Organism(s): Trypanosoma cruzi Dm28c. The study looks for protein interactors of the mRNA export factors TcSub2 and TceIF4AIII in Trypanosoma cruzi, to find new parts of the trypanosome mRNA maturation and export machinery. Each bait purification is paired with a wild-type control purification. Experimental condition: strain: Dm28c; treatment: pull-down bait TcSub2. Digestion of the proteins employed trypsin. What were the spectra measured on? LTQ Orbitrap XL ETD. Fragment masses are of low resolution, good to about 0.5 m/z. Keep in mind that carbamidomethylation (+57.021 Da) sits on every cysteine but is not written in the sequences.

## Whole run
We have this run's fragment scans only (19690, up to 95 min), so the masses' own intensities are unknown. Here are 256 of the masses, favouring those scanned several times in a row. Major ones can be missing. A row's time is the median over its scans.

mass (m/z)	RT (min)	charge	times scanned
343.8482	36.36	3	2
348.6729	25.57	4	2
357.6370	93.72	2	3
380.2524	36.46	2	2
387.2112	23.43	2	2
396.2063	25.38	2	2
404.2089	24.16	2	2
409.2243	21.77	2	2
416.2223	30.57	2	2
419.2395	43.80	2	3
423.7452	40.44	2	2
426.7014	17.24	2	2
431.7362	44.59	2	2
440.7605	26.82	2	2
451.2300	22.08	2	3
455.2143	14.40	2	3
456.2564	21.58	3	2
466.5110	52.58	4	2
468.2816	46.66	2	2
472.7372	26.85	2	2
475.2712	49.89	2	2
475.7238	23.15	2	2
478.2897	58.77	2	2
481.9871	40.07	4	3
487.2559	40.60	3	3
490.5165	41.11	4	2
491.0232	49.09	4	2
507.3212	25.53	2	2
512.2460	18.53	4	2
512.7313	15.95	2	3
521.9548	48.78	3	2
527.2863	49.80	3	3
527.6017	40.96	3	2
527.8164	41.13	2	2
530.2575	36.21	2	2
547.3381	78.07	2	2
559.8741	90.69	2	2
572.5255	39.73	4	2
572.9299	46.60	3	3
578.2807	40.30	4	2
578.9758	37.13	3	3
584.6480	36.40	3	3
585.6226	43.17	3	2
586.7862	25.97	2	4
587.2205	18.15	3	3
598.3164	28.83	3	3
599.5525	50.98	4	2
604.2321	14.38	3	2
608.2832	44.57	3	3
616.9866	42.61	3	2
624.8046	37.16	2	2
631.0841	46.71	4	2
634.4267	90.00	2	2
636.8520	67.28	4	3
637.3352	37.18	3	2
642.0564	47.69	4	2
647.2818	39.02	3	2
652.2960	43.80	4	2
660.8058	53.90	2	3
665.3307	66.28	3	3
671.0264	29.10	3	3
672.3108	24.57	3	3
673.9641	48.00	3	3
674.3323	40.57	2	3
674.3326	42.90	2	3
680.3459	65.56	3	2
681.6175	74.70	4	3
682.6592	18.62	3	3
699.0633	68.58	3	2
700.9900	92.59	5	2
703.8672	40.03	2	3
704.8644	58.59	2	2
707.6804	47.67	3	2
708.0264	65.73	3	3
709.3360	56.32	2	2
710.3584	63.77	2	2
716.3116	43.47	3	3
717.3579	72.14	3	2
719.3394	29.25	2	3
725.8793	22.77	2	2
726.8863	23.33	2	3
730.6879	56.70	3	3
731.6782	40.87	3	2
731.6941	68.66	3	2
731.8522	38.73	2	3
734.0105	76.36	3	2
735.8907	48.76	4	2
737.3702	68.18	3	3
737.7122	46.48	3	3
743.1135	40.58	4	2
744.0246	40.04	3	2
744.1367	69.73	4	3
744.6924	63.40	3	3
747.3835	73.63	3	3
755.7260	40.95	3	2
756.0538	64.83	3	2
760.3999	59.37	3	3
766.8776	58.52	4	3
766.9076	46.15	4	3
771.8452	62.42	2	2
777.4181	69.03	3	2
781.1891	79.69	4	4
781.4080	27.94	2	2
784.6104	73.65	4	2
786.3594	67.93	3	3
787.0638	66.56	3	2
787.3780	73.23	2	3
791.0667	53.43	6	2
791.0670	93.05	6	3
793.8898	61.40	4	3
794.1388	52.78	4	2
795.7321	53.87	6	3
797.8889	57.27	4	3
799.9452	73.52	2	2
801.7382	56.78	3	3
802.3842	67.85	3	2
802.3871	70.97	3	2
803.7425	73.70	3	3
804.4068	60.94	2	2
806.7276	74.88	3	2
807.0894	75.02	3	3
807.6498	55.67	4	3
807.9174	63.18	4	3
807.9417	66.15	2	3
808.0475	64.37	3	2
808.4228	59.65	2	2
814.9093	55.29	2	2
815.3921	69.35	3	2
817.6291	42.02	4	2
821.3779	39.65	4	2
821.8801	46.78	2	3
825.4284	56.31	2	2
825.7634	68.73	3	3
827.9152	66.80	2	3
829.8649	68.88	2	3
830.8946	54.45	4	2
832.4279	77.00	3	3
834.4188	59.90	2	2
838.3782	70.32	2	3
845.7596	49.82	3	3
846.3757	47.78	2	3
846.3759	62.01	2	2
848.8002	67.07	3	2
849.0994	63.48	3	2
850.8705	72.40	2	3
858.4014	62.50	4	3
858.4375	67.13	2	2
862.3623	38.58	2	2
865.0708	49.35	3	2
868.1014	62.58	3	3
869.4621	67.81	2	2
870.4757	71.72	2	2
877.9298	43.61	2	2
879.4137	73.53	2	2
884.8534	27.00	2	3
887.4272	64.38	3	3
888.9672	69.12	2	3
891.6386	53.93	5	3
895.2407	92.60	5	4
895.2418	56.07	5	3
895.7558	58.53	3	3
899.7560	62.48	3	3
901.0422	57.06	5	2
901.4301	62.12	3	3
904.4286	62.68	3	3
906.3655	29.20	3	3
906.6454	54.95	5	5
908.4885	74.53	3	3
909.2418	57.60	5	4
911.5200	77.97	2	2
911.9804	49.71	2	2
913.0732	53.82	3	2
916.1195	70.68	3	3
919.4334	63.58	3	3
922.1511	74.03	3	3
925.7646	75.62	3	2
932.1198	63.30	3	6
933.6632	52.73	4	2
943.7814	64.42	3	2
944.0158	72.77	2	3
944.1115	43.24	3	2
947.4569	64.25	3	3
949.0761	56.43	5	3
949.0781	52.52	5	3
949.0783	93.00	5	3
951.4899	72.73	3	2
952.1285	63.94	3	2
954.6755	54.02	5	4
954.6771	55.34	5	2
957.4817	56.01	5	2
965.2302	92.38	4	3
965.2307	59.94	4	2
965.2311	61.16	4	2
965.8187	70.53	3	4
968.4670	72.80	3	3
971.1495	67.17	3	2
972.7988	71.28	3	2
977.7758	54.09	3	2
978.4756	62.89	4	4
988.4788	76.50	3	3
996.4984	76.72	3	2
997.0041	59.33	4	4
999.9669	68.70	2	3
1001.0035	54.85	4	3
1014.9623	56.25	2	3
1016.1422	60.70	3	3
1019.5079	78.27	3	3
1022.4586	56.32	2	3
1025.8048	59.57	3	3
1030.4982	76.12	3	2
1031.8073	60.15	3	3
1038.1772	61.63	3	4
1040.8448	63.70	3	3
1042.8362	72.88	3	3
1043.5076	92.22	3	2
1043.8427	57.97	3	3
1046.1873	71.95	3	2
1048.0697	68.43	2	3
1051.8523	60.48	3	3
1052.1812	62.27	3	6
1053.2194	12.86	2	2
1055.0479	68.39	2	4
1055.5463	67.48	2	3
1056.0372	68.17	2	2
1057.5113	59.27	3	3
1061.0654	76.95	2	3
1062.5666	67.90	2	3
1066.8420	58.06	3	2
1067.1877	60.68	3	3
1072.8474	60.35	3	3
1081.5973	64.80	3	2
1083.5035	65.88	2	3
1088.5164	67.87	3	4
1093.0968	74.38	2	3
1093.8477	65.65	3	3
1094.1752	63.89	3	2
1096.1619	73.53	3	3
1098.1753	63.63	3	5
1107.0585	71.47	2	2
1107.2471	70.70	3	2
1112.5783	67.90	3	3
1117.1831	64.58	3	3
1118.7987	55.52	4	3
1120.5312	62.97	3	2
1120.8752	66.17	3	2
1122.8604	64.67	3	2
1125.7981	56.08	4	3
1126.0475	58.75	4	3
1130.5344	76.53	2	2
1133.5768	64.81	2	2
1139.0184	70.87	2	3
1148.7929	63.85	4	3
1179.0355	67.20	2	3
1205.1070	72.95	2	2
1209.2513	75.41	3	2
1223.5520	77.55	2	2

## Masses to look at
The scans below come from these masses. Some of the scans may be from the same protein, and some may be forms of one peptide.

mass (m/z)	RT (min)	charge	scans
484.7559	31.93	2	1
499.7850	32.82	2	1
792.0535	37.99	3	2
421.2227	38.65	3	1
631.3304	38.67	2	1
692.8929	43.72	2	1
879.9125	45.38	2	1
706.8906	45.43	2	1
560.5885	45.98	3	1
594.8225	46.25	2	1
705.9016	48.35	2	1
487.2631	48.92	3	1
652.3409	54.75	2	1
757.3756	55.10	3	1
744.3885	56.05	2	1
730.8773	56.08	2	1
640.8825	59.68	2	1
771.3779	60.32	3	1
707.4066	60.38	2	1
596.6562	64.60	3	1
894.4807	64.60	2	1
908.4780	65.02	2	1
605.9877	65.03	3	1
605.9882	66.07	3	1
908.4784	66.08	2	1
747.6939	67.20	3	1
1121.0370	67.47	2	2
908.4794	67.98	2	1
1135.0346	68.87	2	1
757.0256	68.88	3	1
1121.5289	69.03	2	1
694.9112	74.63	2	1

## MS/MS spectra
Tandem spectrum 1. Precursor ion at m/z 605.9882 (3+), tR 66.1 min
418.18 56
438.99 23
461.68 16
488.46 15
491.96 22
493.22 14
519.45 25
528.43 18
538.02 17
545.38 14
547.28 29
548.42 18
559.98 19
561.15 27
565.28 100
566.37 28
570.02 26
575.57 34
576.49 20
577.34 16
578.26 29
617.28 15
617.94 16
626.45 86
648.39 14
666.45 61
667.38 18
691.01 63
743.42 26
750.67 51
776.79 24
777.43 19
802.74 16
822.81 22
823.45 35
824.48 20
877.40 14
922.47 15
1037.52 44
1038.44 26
Candidate sequences:
  [Formyl]-VPTPDVSVVDLTFTAAR - 55%
  VPTPDVS[Formyl]VVDLTFTAAR - 15%
  VPT[Formyl]PDVSVVDLTFTAAR - 15%
  anything else - 15%
The fragments leave the site open.
Fragment assignments under the best match:
y4	418.18
y5	565.28
y6	666.45
b8	823.45
b9	922.47
b9++	461.68
b10	1037.52
b10++	519.45
b11++	575.57
b12++	626.45
b14++	750.67
y6-H2O	648.39
y8-NH3	877.40
y9-H2O++	488.46
b13-H2O++	691.01
y5-H2O or y10++	547.28
y5 13C	566.37
y6 13C	667.38
b8 13C	824.48
b10 13C	1038.44

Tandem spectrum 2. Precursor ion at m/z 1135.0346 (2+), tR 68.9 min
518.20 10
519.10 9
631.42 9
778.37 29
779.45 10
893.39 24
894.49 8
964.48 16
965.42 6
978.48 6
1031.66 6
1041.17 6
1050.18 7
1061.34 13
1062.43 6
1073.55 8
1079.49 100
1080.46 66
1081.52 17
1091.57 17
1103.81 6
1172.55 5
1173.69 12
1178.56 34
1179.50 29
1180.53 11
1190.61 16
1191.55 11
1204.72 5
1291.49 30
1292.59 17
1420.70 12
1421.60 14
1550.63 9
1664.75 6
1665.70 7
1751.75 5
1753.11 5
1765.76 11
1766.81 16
Candidate sequences:
  GILGYTDEELVS[Formyl]ADFINDNR - 90%
Fragment assignments:
y4	518.20
y5	631.42
y6	778.37
y7	893.39
y8	964.48
y9	1079.49
y10	1178.56
y11	1291.49
y12	1420.70
y14	1664.75
y15	1765.76
y18++	1050.18
b9	978.48
b10	1091.57
b11	1190.61
b16	1751.75
y18-H2O++	1041.17
b10-H2O	1073.55
b11-H2O	1172.55
y6 13C	779.45
y7 13C	894.49
y8 13C	965.42
y9 13C	1080.46
y10 13C	1179.50
b11 13C	1191.55
y11 13C	1292.59
y14 13C	1665.70

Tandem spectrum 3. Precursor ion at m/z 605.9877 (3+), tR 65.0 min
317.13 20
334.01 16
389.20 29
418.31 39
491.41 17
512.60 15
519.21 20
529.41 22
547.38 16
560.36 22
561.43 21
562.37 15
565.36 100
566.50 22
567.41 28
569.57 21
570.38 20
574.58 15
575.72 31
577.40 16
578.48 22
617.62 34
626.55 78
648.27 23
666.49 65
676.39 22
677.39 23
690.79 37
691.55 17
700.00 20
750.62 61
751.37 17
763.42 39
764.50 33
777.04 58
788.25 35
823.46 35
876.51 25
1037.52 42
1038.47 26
Candidate sequences:
  [Formyl]-VPTPDVSVVDLTFTAAR - 20%
  VPTPDVS[Formyl]VVDLTFTAAR - 10%
  VPT[Formyl]PDVSVVDLTFTAAR - 5%
  anything else - 65%
The fragments leave the site open.
Fragment assignments under the best match:
y3	317.13
y4	418.31
y5	565.36
y6	666.49
y6++	334.01
b8	823.46
b10	1037.52
b10++	519.21
b11++	575.72
b12++	626.55
b13++	700.00
b14++	750.62
y8-H2O	876.51
b12-H2O++	617.62
b15-H2O++	777.04
y5 13C	566.50
b10 13C	1038.47

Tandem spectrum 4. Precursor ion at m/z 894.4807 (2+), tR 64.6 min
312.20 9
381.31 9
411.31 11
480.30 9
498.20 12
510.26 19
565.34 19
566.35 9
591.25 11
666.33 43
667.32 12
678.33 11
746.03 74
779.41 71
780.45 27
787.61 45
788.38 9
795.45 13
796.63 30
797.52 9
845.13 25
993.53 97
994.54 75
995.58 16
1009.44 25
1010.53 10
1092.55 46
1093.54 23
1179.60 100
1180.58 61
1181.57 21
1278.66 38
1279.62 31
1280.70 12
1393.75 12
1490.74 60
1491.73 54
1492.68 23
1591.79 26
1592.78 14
Candidate sequences:
  VPTPDVSVVDLTFTAAR - 99%
Fragment assignments:
y5	565.34
y6	666.33
y7	779.41
y9	993.53
y10	1092.55
y11	1179.60
y12	1278.66
y13	1393.75
y14	1490.74
y14++	746.03
y15	1591.79
y15++	796.63
y16++	845.13
b5	510.26
b8	795.45
b10	1009.44
y15-H2O++	787.61
b6-H2O	591.25
b7-H2O	678.33
y5 13C	566.35
y6 13C	667.32
y7 13C	780.45
y9 13C	994.54
b10 13C	1010.53
y10 13C	1093.54
y11 13C	1180.58
y12 13C	1279.62
y14 13C	1491.73
y15 13C	1592.78

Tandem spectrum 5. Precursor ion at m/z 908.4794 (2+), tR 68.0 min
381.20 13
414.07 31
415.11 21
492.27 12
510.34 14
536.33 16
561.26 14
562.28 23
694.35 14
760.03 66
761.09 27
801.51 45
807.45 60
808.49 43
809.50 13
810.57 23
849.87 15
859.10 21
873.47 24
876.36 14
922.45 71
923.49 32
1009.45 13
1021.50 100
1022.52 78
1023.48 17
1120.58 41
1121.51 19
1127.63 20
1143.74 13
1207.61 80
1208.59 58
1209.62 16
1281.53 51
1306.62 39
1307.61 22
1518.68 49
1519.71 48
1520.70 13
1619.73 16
Candidate sequences:
  VPTPDVSVVDLT[Formyl]FTAAR - 45%
  VPTPDVSVVDLTFT[Formyl]AAR - 45%
  anything else - 10%
The fragments leave the site open.
Fragment assignments under the best match:
y6	694.35
y7	807.45
y8	922.45
y9	1021.50
y10	1120.58
y10++	561.26
y11	1207.61
y12	1306.62
y14	1518.68
y14++	760.03
y15	1619.73
y15++	810.57
y16++	859.10
b5	510.34
b10	1009.45
y16-H2O++	849.87
b5-H2O	492.27
y8 13C	923.49
y9 13C	1022.52
y10 13C	1121.51
y11 13C	1208.59
y12 13C	1307.61
y14 13C	1519.71

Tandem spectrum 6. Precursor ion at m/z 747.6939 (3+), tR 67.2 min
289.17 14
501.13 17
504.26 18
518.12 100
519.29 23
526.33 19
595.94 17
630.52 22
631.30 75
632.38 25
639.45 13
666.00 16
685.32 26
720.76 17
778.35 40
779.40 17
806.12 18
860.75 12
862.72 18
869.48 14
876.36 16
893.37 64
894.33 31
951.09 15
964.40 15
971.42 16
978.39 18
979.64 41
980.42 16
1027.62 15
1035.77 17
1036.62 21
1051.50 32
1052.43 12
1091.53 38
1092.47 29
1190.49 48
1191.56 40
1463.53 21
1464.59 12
Against scan 2, this peptide measures about 27.99 Da lighter. Shared peaks include scan 2's b9, b10, b11, y4, y5, y6, y7 and y8. Shifted by that mass, divided by the ion's charge: scan 2's y9 to 1051.50, y18++ to 1035.77.
Candidate sequences:
  GILGYTDEELVSADFINDNR - 99%
Fragment assignments:
y2	289.17
y4	518.12
y5	631.30
y6	778.35
y7	893.37
y8	964.40
y9	1051.50
y9++	526.33
y15++	869.48
y16++	951.09
y17++	979.64
y18++	1035.77
b5	504.26
b9	978.39
b10	1091.53
b11	1190.49
b11++	595.94
b12++	639.45
b14	1463.53
b15++	806.12
b16++	862.72
y4-NH3	501.13
y7-NH3	876.36
b12-H2O++	630.52
b13-H2O++	666.00
y4 13C	519.29
y6 13C	779.40
y7 13C	894.33
y9 13C	1052.43
b11 13C	1191.56
b14 13C	1464.59

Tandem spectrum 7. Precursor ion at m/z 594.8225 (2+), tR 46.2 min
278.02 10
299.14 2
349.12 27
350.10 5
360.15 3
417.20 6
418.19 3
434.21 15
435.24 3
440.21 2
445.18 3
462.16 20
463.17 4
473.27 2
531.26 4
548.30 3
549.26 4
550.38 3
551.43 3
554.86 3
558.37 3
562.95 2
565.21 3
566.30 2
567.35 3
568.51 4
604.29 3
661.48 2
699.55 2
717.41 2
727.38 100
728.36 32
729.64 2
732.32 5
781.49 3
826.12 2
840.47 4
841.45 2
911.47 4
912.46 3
Candidate sequences:
  YNAIPVIQDR - 99%
Fragment assignments:
y3	418.19
y4	531.26
y6	727.38
y7	840.47
y8	911.47
b2	278.02
b3	349.12
b4	462.16
b4-NH3	445.18
a4	434.21
b3 13C	350.10
b4 13C	463.17
y6 13C	728.36
y7 13C	841.45
y8 13C	912.46

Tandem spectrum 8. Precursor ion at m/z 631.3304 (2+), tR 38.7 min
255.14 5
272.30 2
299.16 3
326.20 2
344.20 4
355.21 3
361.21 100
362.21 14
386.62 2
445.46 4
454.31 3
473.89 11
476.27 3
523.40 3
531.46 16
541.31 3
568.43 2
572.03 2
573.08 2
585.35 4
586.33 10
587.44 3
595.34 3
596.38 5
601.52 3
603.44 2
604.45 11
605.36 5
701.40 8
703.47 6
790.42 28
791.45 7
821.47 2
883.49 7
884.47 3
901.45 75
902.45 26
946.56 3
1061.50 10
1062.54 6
Candidate sequences:
  TVDGVSVKDWR - 99%
Fragment assignments:
y2	361.21
y3	476.27
y4	604.45
y5	703.47
y6	790.42
y8	946.56
y8++	473.89
y9	1061.50
y9++	531.46
b9	901.45
y2-NH3	344.20
y4-H2O	586.33
b3-NH3	299.16
b4-H2O	355.21
b5-H2O	454.31
b6-H2O	541.31
b9-H2O	883.49
y2 13C	362.21
y4-H2O 13C	587.44
y4 13C	605.36
y6 13C	791.45
b9 13C	902.45
y9 13C	1062.54

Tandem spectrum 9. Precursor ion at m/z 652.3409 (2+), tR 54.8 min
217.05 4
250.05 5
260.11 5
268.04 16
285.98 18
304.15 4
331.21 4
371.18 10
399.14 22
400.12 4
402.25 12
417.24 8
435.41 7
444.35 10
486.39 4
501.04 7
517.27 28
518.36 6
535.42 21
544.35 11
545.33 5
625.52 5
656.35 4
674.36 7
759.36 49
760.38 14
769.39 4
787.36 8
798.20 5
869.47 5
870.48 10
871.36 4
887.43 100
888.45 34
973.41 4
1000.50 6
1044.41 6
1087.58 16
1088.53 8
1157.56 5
Candidate sequences:
  DTSIQEIDAALK - 99%
Fragment assignments:
y2	260.11
y3	331.21
y4	402.25
y5	517.27
y7	759.36
y8	887.43
y8++	444.35
y9	1000.50
y10	1087.58
y10++	544.35
b2	217.05
b3	304.15
b4	417.24
b6	674.36
b7	787.36
b9	973.41
b10	1044.41
b11	1157.56
y7-H2O++	371.18
y8-H2O	869.47
y8-NH3	870.48
y10-H2O++	535.42
b3-H2O	285.98
b4-H2O	399.14
b6-H2O	656.35
b7-H2O	769.39
y5 13C	518.36
y7 13C	760.38
y8-NH3 13C	871.36
y8 13C	888.45
y10 13C	1088.53

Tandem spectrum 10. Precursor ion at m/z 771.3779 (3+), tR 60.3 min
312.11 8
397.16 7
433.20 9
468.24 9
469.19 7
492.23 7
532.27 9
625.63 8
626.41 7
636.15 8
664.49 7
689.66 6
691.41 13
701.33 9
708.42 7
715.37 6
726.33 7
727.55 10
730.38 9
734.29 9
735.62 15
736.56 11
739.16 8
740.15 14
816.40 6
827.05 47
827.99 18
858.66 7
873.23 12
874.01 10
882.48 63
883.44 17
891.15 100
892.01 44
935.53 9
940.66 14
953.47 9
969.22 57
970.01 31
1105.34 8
Candidate sequences:
  [Acetyl]-EGFGVQTGLMTTIHSYTATQK - 35%
  anything else - 65%
Fragment assignments:
y8	935.53
y8++	468.24
y11++	625.63
y12++	691.41
y15++	827.05
y16++	891.15
y17++	940.66
b4	433.20
b5	532.27
y18++ or b18++	969.22

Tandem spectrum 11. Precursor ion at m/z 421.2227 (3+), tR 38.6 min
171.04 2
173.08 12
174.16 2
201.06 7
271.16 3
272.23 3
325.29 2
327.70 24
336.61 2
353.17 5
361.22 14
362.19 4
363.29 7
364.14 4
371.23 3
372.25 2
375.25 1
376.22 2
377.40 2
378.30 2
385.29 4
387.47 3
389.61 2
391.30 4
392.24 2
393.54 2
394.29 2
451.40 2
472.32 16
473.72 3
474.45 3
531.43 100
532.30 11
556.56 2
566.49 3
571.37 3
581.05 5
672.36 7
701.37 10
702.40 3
The same neutral mass as scan 8, at another charge and at about the same time. Recurring here: scan 8's y2, y8++ and y9++.
Candidate sequences:
  TVDGVSVKDWR - 98%
Fragment assignments:
y2	361.22
y8++	473.72
y9++	531.43
y10++	581.05
b2	201.06
b5	472.32
a2	173.08
y2 13C	362.19

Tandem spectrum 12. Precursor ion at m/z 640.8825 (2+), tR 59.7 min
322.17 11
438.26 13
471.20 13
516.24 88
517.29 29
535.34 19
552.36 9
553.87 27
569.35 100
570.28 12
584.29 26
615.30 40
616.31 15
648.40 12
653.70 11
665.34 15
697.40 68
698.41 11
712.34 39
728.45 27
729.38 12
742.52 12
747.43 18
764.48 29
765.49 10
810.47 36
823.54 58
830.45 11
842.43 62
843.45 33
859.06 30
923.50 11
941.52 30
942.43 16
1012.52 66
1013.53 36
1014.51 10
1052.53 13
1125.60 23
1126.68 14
Candidate sequences:
  VEELLQPLLAR - 99%
Fragment assignments:
y5	569.35
y6	697.40
y7	810.47
y8	923.50
y9	1052.53
b4	471.20
b5	584.29
b6	712.34
y5-NH3	552.36
y5 13C	570.28
y6 13C	698.41

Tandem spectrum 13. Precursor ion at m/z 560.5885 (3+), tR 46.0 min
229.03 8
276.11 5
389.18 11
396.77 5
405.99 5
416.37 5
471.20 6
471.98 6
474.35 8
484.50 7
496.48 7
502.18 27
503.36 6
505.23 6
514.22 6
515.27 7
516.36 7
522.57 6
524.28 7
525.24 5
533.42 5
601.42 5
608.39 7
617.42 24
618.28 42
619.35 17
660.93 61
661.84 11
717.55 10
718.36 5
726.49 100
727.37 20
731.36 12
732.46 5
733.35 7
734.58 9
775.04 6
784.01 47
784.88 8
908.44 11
Candidate sequences:
  IDMSEYMEQHAVAR - 99%
Fragment assignments:
y4	416.37
y8++	471.20
y10++	617.42
y11++	660.93
y12++	726.49
y13++	784.01
b2	229.03
y12-H2O++ or b12++	717.55

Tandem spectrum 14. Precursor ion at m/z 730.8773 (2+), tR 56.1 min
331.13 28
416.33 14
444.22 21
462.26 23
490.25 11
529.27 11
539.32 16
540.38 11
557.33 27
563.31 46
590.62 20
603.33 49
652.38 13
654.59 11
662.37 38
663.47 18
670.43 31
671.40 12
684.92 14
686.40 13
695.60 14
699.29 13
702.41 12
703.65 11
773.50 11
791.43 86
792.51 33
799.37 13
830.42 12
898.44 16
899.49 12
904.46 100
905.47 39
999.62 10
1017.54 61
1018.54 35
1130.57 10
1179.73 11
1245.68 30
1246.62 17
Candidate sequences:
  SQDILLEVTDEAK - 99%
Fragment assignments:
y4	462.26
y5	563.31
y6	662.37
y7	791.43
y8	904.46
y9	1017.54
y10	1130.57
y11	1245.68
b3	331.13
b4	444.22
b5	557.33
b6	670.43
b7	799.37
b8	898.44
b9	999.62
b5-H2O	539.32
b6-H2O	652.38
a4	416.33
a5	529.27
y6 13C	663.47
b6 13C	671.40
y7 13C	792.51
b8 13C	899.49
y8 13C	905.47
y9 13C	1018.54
y11 13C	1246.62

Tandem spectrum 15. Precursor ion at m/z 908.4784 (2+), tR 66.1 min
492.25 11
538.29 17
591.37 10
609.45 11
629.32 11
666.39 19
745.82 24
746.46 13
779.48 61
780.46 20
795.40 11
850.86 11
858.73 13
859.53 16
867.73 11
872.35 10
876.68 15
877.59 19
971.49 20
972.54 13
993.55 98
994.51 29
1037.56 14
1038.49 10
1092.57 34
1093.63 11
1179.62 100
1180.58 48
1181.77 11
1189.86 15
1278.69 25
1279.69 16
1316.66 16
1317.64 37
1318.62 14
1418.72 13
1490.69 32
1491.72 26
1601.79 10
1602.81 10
Against scan 4, this peptide measures about 28.00 Da heavier. Shared peaks include scan 4's y6, y7, y9, y10, y11, y12, y14 and y14++. Moved by the same mass: that scan's b5 to 538.29, b10 to 1037.56.
Candidate sequences:
  VPT[Formyl]PDVSVVDLTFTAAR - 75%
  [Formyl]-VPTPDVSVVDLTFTAAR - 15%
The fragments leave the site open.
Fragment assignments under the best match:
y6	666.39
y7	779.48
y9	993.55
y10	1092.57
y11	1179.62
y12	1278.69
y14	1490.69
y14++	745.82
b5	538.29
b10	1037.56
y15-H2O	1601.79
a8	795.40
y7 13C	780.46
y9 13C	994.51
b10 13C	1038.49
y10 13C	1093.63
y11 13C	1180.58
y12 13C	1279.69
y14 13C	1491.72

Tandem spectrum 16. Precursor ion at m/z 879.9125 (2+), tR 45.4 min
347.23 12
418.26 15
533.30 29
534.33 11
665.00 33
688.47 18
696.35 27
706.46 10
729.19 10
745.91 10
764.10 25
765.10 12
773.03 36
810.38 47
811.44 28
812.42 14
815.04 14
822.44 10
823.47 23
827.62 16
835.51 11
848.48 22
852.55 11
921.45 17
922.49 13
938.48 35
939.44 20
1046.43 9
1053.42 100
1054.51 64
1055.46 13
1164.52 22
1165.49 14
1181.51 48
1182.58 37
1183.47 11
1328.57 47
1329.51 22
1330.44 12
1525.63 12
Candidate sequences:
  ITSEFQDQNYDALSK - 99%
Fragment assignments:
y3	347.23
y4	418.26
y5	533.30
y6	696.35
y7	810.38
y8	938.48
y9	1053.42
y10	1181.51
y11	1328.57
y11++	665.00
y13++	773.03
y14++	823.47
b6	706.46
b13	1525.63
y10-NH3	1164.52
b9-NH3	1046.43
y8-NH3 or a8	921.45
y5 13C	534.33
y7 13C	811.44
y8 13C	939.44
y9 13C	1054.51
y10-NH3 13C	1165.49
y10 13C	1182.58
y11 13C	1329.51

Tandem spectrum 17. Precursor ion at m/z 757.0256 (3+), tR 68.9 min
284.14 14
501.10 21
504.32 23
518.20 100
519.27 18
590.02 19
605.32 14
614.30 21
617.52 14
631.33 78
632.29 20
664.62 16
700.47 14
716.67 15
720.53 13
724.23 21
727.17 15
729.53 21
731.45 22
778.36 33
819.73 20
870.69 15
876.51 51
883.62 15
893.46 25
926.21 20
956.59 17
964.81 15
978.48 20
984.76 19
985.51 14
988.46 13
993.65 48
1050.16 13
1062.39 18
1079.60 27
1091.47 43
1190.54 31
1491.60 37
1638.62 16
The same neutral mass as scan 2, at another charge and at about the same time. Recurring here: that scan's b10, b11, y4, y5, y6, y7, y9 and y18++.
Candidate sequences:
  GILGYTDEELVS[Formyl]ADFINDNR - 90%
Fragment assignments:
y4	518.20
y5	631.33
y6	778.36
y7	893.46
y9	1079.60
y10++	590.02
y15++	883.62
y16++	964.81
y17++	993.65
y18++	1050.16
b3	284.14
b5	504.32
b6	605.32
b9	978.48
b10	1091.47
b11	1190.54
b14	1491.60
b15	1638.62
b15++	819.73
b16++	876.51
y5-NH3	614.30
y9-NH3	1062.39
y4 13C	519.27
y5 13C	632.29

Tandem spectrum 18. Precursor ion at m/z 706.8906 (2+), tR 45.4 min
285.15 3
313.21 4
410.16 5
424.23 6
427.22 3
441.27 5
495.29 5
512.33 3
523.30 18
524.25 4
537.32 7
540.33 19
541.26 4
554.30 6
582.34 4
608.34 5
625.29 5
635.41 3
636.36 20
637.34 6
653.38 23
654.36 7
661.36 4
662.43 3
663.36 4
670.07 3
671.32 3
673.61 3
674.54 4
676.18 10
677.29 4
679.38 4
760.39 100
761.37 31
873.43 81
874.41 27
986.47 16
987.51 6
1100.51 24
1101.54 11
Candidate sequences:
  AAAVNIIPS[Formyl]TTGAAK - 40%
  AAAVNIIPST[Formyl]TGAAK - 25%
  AAAVNIIPSTT[Formyl]GAAK - 25%
  anything else - 10%
The fragments leave the site open.
Fragment assignments under the best match:
y7	663.36
y8	760.39
y9	873.43
y10	986.47
y11	1100.51
y14++	671.32
b4	313.21
b5	427.22
b6	540.33
b7	653.38
b5-NH3	410.16
b6-NH3	523.30
b7-H2O	635.41
b7-NH3	636.36
a4	285.15
a6	512.33
b6-NH3 13C	524.25
b6 13C	541.26
b7-NH3 13C	637.34
b7 13C	654.36
y8 13C	761.37
y9 13C	874.41
y10 13C	987.51
y11 13C	1101.54

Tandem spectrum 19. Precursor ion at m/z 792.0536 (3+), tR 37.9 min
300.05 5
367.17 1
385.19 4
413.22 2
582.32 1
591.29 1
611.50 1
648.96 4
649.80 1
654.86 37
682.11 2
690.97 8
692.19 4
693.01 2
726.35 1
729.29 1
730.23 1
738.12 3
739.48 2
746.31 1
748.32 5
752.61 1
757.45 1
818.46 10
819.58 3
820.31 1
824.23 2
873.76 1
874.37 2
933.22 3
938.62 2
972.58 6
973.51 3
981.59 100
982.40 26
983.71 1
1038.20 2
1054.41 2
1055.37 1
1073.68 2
Candidate sequences:
  VEAIPTQSPAPTQPHPNSDMTR - 99%
Fragment assignments:
y9	1054.41
y12++	690.97
y15++	818.46
y17++	933.22
y18++	981.59
y18+++	654.86
y19++	1038.20
b3	300.05
b4	413.22
y18-H2O++	972.58
a4	385.19
y9 13C	1055.37

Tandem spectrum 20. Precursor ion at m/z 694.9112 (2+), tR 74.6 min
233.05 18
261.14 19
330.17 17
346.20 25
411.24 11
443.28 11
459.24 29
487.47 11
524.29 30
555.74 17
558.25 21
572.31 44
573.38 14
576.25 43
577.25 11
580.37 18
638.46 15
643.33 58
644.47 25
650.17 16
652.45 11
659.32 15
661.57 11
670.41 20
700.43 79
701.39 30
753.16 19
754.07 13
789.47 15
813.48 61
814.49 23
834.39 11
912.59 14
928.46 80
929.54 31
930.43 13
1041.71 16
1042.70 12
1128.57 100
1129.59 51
Candidate sequences:
  IFSLDLGALIAGAK - 99%
Fragment assignments:
y4	346.20
y5	459.24
y6	572.31
y7	643.33
y8	700.43
y9	813.48
y10	928.46
y11	1041.71
y12	1128.57
y13++	638.46
b2	261.14
b5	576.25
b3-H2O	330.17
b4-H2O	443.28
b5-H2O	558.25
a2	233.05
y6 13C	573.38
b5 13C	577.25
y7 13C	644.47
y8 13C	701.39
y9 13C	814.49
y10 13C	929.54
y11 13C	1042.70
y12 13C	1129.59

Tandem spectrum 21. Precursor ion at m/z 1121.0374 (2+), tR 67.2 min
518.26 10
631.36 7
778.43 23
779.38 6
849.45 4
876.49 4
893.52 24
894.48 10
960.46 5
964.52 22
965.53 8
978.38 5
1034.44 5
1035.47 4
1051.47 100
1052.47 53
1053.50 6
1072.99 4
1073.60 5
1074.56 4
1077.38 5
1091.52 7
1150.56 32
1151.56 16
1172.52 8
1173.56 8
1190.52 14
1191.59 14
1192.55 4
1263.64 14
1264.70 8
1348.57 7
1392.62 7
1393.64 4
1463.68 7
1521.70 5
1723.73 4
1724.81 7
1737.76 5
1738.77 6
Same neutral mass as scan 6, in a different charge state and at about the same time. Shared peaks include that scan's b11, b14, y4, y5, y6, y7, y8 and y9.
Candidate sequences:
  GILGYTDEELVSADFINDNR - 99%
Fragment assignments:
y4	518.26
y5	631.36
y6	778.43
y7	893.52
y8	964.52
y9	1051.47
y10	1150.56
y11	1263.64
y12	1392.62
y13	1521.70
y15	1737.76
b8	849.45
b9	978.38
b10	1091.52
b11	1190.52
b13	1348.57
b14	1463.68
b16	1723.73
y7-NH3	876.49
y9-NH3	1034.44
b9-H2O	960.46
b10-H2O	1073.60
b11-H2O	1172.52
y6 13C	779.38
y7 13C	894.48
y8 13C	965.53
y9-NH3 13C	1035.47
y9 13C	1052.47
b10-H2O 13C	1074.56
y10 13C	1151.56
y11 13C	1264.70
y12 13C	1393.64
y15 13C	1738.77

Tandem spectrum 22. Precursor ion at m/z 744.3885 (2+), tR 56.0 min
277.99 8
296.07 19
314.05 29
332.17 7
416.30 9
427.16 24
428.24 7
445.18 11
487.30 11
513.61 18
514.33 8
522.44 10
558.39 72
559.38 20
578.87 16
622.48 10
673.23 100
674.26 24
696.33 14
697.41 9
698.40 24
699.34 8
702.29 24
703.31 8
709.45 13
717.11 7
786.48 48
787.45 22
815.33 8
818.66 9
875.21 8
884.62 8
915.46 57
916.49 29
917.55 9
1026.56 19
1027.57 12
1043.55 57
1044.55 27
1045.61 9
Candidate sequences:
  [Formyl]-DTSIQEIDAALKR - 70%
  DT[Formyl]SIQEIDAALKR - 15%
  anything else - 15%
The fragments leave the site open.
Fragment assignments under the best match:
y3	416.30
y4	487.30
y5	558.39
y7	786.48
y8	915.46
y9	1043.55
y9++	522.44
y10++	578.87
y11++	622.48
b3	332.17
b4	445.18
b6	702.29
b7	815.33
y9-NH3	1026.56
b3-H2O	314.05
b4-H2O	427.16
y6 or y12++	673.23
b4-H2O 13C	428.24
y5 13C	559.38
b6 13C	703.31
y7 13C	787.45
y8 13C	916.49
y9-NH3 13C	1027.57
y9 13C	1044.55

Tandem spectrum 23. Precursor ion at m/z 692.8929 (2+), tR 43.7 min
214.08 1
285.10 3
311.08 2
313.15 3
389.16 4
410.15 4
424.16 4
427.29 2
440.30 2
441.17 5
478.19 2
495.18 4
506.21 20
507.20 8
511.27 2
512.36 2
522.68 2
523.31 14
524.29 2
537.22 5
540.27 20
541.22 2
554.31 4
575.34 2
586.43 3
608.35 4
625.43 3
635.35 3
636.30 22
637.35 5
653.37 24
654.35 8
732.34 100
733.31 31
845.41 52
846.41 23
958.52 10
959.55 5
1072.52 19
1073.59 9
Candidate sequences:
  AAAVNIIPSTTGAAK - 90%
Fragment assignments:
y8	732.34
y9	845.41
y10	958.52
y11	1072.52
y12++	586.43
b3	214.08
b4	313.15
b5	427.29
b6	540.27
b7	653.37
b5-NH3	410.15
b6-NH3	523.31
b7-NH3	636.30
a4	285.10
a6	512.36
a7	625.43
b6-NH3 13C	524.29
b6 13C	541.22
b7-NH3 13C	637.35
b7 13C	654.35
y8 13C	733.31
y9 13C	846.41
y10 13C	959.55
y11 13C	1073.59

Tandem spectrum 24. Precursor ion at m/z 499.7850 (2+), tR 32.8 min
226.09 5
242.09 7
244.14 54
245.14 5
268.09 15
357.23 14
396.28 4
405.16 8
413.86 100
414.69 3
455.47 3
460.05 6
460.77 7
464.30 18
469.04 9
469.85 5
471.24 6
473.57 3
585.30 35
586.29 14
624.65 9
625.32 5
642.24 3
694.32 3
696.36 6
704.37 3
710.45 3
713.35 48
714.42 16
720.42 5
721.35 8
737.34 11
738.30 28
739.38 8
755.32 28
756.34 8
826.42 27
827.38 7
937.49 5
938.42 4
Candidate sequences:
  ATLQNNLPK - 99%
Fragment assignments:
y2	244.14
y3	357.23
y4	471.24
y5	585.30
y6	713.35
y7	826.42
y7++	413.86
y8++	464.30
b6	642.24
b7	755.32
y2-H2O	226.09
y6-NH3	696.36
b3-H2O	268.09
b4-H2O	396.28
b6-NH3	625.32
b7-H2O	737.34
b7-NH3	738.30
y5 13C	586.29
y6 13C	714.42
b7-NH3 13C	739.38
b7 13C	756.34
y7 13C	827.38

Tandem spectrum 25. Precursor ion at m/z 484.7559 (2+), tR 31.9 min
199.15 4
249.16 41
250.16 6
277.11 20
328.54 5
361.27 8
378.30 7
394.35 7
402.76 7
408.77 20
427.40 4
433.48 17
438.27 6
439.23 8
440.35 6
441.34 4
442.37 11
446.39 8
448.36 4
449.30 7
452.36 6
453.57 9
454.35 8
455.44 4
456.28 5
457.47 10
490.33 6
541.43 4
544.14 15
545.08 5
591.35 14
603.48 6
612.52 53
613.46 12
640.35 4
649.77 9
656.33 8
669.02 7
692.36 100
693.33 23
Candidate sequences:
  YITTEVSR - 98%
Fragment assignments:
y3	361.27
y4	490.33
y5	591.35
y6	692.36
b2	277.11
b3	378.30
a2	249.16
y6 13C	693.33

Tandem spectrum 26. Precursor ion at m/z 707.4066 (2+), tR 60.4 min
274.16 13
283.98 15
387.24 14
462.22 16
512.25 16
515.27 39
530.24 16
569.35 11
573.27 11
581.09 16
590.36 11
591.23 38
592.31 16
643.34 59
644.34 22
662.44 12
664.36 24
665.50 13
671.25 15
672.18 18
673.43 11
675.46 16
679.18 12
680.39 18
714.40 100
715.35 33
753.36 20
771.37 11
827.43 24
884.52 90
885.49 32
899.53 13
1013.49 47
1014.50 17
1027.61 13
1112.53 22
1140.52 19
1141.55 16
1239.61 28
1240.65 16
Candidate sequences:
  TSIVEGIAQQIVR - 99%
Fragment assignments:
y3	387.24
y4	515.27
y5	643.34
y6	714.40
y7	827.43
y8	884.52
y9	1013.49
y10	1112.53
b5	530.24
b8	771.37
b9	899.53
b10	1027.61
b11	1140.52
b12	1239.61
b5-H2O	512.25
b8-H2O	753.36
y2 or a3	274.16
y5 13C	644.34
y6 13C	715.35
y8 13C	885.49
y9 13C	1014.50
b11 13C	1141.55
b12 13C	1240.65

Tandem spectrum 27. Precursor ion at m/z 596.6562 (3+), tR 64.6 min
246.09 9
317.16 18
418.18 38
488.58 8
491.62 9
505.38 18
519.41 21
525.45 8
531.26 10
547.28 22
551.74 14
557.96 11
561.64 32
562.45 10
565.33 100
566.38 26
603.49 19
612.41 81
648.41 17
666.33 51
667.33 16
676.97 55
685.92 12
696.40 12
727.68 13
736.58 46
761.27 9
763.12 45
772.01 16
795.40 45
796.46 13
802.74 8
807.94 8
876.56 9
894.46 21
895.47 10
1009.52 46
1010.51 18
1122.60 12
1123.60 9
The same neutral mass as scan 4, in a different charge state and at about the same time. Recurring here: scan 4's b8, b10, y5 and y6.
Candidate sequences:
  VPTPDVSVVDLTFTAAR - 99%
Fragment assignments:
y2	246.09
y3	317.16
y4	418.18
y5	565.33
y6	666.33
b7	696.40
b8	795.40
b10	1009.52
b10++	505.38
b11	1122.60
b11++	561.64
b12++	612.41
b13++	685.92
b14++	736.58
b15++	772.01
y6-H2O	648.41
b12-H2O++	603.49
b13-H2O++	676.97
b15-H2O++	763.12
y5-H2O or y10++	547.28
y8 or b9	894.46
y5 13C	566.38
y6 13C	667.33
b10 13C	1010.51
b11 13C	1123.60

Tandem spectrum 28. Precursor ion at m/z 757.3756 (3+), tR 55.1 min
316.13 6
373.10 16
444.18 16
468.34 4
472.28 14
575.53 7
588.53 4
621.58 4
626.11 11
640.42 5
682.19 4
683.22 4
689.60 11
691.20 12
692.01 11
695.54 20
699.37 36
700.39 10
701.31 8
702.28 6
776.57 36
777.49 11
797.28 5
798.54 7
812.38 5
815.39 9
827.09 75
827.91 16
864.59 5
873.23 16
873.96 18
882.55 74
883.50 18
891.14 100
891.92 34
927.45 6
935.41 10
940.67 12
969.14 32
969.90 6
Candidate sequences:
  EGFGVQTGLMTTIHSYTATQK - 99%
Fragment assignments:
y7	798.54
y8	935.41
y8++	468.34
y10++	575.53
y11++	626.11
y14++	776.57
y15++	827.09
y16++	891.14
y17++	940.67
y18++	969.14
y19+++	695.54
b3-H2O	316.13
b4-H2O	373.10
b5-H2O	472.28
y12++ or a7	691.20

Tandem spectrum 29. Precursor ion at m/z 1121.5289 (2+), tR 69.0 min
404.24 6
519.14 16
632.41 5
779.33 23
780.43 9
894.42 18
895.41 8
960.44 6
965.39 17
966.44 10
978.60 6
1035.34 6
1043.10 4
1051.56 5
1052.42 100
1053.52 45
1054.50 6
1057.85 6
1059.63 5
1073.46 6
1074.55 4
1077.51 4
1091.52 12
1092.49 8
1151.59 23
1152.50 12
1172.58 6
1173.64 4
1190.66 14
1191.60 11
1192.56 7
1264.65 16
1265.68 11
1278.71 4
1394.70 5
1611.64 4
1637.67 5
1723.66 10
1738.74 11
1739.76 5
Relative to scan 21, this peptide measures about 0.98 Da heavier. Recurring here: scan 21's b9, b10, b11 and b16.
Candidate sequences:
  GILGYTDEELVSADFIN[Deamidated]DNR - 75%
  GILGYTDEELVSADFINDN[Deamidated]R - 25%
The fragments leave the site open.
Fragment assignments under the best match:
y3	404.24
y4	519.14
y5	632.41
y6	779.33
y7	894.42
y8	965.39
y9	1052.42
y10	1151.59
y11	1264.65
y14	1637.67
y15	1738.74
b9	978.60
b10	1091.52
b11	1190.66
b16	1723.66
y9-NH3	1035.34
b9-H2O	960.44
b10-H2O	1073.46
b11-H2O	1172.58
y6 13C	780.43
y7 13C	895.41
y8 13C	966.44
y9 13C	1053.52
b10-H2O 13C	1074.55
b10 13C	1092.49
y10 13C	1152.50
b11-H2O 13C	1173.64
b11 13C	1191.60
y11 13C	1265.68
y15 13C	1739.76

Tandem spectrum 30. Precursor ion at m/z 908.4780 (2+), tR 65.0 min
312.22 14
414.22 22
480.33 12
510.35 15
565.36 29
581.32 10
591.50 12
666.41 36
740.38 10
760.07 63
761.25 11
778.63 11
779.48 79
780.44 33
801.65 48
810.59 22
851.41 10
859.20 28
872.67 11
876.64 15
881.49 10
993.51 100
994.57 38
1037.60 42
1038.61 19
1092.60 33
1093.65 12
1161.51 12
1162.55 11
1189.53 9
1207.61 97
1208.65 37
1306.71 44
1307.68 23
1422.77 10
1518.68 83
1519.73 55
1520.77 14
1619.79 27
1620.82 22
Relative to scan 4, this peptide measures about 27.99 Da heavier. Shared peaks include that scan's b5, y5, y6, y7, y9 and y10. Shifted by that mass, divided by the ion's charge: that scan's b10 to 1037.60, y11 to 1207.61, y12 to 1306.71, y14 to 1518.68, y14++ to 760.07.
Candidate sequences:
  VPTPDVS[Formyl]VVDLTFTAAR - 90%
Fragment assignments:
y5	565.36
y6	666.41
y7	779.48
y9	993.51
y10	1092.60
y11	1207.61
y12	1306.71
y14	1518.68
y14++	760.07
y15	1619.79
y15++	810.59
y16++	859.20
b5	510.35
b10	1037.60
a6	581.32
y7 13C	780.44
y9 13C	994.57
b10 13C	1038.61
y10 13C	1093.65
y11 13C	1208.65
y12 13C	1307.68
y14 13C	1519.73
y15 13C	1620.82

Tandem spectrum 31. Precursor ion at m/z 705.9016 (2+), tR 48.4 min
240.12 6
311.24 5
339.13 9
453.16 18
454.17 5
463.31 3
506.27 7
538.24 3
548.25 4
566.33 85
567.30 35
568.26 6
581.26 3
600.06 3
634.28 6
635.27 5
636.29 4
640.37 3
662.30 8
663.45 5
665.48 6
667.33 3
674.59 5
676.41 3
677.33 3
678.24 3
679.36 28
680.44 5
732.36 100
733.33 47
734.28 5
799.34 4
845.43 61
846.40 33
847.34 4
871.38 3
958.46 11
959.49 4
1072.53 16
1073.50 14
Compared with scan 23, this peptide measures about 26.02 Da heavier. The peaks in common include scan 23's y8, y9, y10 and y11. Moved by the same mass: scan 23's b3 to 240.12, b4 to 339.13, b5 to 453.16, b6 to 566.33, b7 to 679.36.
Candidate sequences:
  [Delta:H(2)C(2)]-AAAVNIIPSTTGAAK - 90%
Fragment assignments:
y8	732.36
y9	845.43
y10	958.46
y11	1072.53
b3	240.12
b4	339.13
b5	453.16
b6	566.33
b7	679.36
b7-NH3	662.30
a4	311.24
a6	538.24
b5 13C	454.17
b6 13C	567.30
b7-NH3 13C	663.45
b7 13C	680.44
y8 13C	733.33
y9 13C	846.40
y10 13C	959.49

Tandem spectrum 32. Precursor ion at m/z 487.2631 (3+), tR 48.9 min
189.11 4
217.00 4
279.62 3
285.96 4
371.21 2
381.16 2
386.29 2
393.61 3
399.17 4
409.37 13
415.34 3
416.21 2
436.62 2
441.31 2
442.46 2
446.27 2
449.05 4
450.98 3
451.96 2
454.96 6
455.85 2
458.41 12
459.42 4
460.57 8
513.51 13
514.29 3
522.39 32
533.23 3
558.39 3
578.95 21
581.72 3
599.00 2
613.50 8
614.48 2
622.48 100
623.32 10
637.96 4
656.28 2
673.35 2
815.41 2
Against scan 9, this peptide measures about 156.10 Da heavier. Recurring here: scan 9's b2. Shifted by that mass, divided by the ion's charge: that scan's y4 to 558.39 (y5 here), y5 to 673.35 (y6 here), y8++ to 522.39 (y9++ here), y10++ to 622.48 (y11++ here).
Candidate sequences:
  DTSIQEIDAALKR - 99%
Fragment assignments:
y5	558.39
y6	673.35
y8++	458.41
y9++	522.39
y10++	578.95
y11++	622.48
b2	217.00
y11-H2O+++	409.37
a2	189.11

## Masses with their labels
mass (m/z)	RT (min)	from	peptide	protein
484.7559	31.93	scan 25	YITTEVSR	ATP-dependent Clp protease subunit (V5AYJ4)
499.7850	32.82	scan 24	ATLQNNLPK	Glyceraldehyde-3-phosphate dehydrogenase, glycosomal (P22513)
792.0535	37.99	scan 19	VEAIPTQSPAPTQPHPNSDMTR	ATP-dependent Clp protease subunit (V5AYJ4)
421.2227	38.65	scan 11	TVDGVSVKDWR	Glyceraldehyde-3-phosphate dehydrogenase, glycosomal (P22513)
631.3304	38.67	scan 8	TVDGVSVKDWR	Glyceraldehyde-3-phosphate dehydrogenase, glycosomal (P22513)
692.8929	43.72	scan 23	AAAVNIIPSTTGAAK	Glyceraldehyde-3-phosphate dehydrogenase, glycosomal (P22513)
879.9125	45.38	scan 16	ITSEFQDQNYDALSK	ATP-dependent Clp protease subunit (V5AYJ4)
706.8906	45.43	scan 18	AAAVNIIPS[Formyl]TTGAAK (site uncertain)	Glyceraldehyde-3-phosphate dehydrogenase, glycosomal (P22513)
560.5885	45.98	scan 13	IDMSEYMEQHAVAR	ATP-dependent Clp protease subunit (V5AYJ4)
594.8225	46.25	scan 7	YNAIPVIQDR	ATP-dependent Clp protease subunit (V5AYJ4)
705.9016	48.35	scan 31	[Delta:H(2)C(2)]-AAAVNIIPSTTGAAK	Glyceraldehyde-3-phosphate dehydrogenase, glycosomal (P22513)
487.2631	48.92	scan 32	DTSIQEIDAALKR	Glyceraldehyde-3-phosphate dehydrogenase, glycosomal (P22513)
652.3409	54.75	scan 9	DTSIQEIDAALK	Glyceraldehyde-3-phosphate dehydrogenase, glycosomal (P22513)
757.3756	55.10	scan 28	EGFGVQTGLMTTIHSYTATQK	Glyceraldehyde-3-phosphate dehydrogenase, glycosomal (P22513)
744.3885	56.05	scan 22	[Formyl]-DTSIQEIDAALKR (site uncertain)	Glyceraldehyde-3-phosphate dehydrogenase, glycosomal (P22513)
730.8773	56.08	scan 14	SQDILLEVTDEAK	ATP-dependent Clp protease subunit (V5AYJ4)
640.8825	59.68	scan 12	VEELLQPLLAR	ATP-dependent Clp protease subunit (V5AYJ4)
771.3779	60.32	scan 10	[Acetyl]-EGFGVQTGLMTTIHSYTATQK (only a guess)	Glyceraldehyde-3-phosphate dehydrogenase, glycosomal (P22513), if the peptide is right
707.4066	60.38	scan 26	TSIVEGIAQQIVR	ATP-dependent Clp protease subunit (V5AYJ4)
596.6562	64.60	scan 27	VPTPDVSVVDLTFTAAR	Glyceraldehyde-3-phosphate dehydrogenase, glycosomal (P22513)
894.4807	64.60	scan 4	VPTPDVSVVDLTFTAAR	Glyceraldehyde-3-phosphate dehydrogenase, glycosomal (P22513)
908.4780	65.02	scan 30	VPTPDVS[Formyl]VVDLTFTAAR	Glyceraldehyde-3-phosphate dehydrogenase, glycosomal (P22513)
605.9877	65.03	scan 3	[Formyl]-VPTPDVSVVDLTFTAAR (only a guess)	Glyceraldehyde-3-phosphate dehydrogenase, glycosomal (P22513), if the peptide is right
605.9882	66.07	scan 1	[Formyl]-VPTPDVSVVDLTFTAAR (site uncertain)	Glyceraldehyde-3-phosphate dehydrogenase, glycosomal (P22513)
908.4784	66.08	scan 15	VPT[Formyl]PDVSVVDLTFTAAR (site uncertain)	Glyceraldehyde-3-phosphate dehydrogenase, glycosomal (P22513)
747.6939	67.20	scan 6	GILGYTDEELVSADFINDNR	Glyceraldehyde-3-phosphate dehydrogenase, glycosomal (P22513)
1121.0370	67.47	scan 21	GILGYTDEELVSADFINDNR	Glyceraldehyde-3-phosphate dehydrogenase, glycosomal (P22513)
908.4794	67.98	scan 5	VPTPDVSVVDLT[Formyl]FTAAR (site uncertain)	Glyceraldehyde-3-phosphate dehydrogenase, glycosomal (P22513)
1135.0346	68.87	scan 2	GILGYTDEELVS[Formyl]ADFINDNR	Glyceraldehyde-3-phosphate dehydrogenase, glycosomal (P22513)
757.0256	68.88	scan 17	GILGYTDEELVS[Formyl]ADFINDNR	Glyceraldehyde-3-phosphate dehydrogenase, glycosomal (P22513)
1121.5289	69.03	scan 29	GILGYTDEELVSADFIN[Deamidated]DNR (site uncertain)	Glyceraldehyde-3-phosphate dehydrogenase, glycosomal (P22513)
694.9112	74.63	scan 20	IFSLDLGALIAGAK	ATP-dependent Clp protease subunit (V5AYJ4)

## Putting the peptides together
- Scans 1, 2, 4, 5, 6, 8, 9, 11, 15, 17, 18, 21, 22, 23, 24, 27, 28, 29, 30, 31 and 32: 8 peptides of Glyceraldehyde-3-phosphate dehydrogenase, glycosomal (P22513). These scans cover residues 181-212, 216-230, 250-279, 287-306 and 314-322 of its 359 residues. Scans 3 and 10 may belong here too.
- Scans 7, 12, 13, 14, 16, 19, 20, 25 and 26: 9 peptides of ATP-dependent Clp protease subunit (TCDM_12171, V5AYJ4). These scans cover residues 68-89, 148-162, 212-224, 236-249, 451-461, 503-512, 633-646, 790-802 and 826-833 of its 878 residues.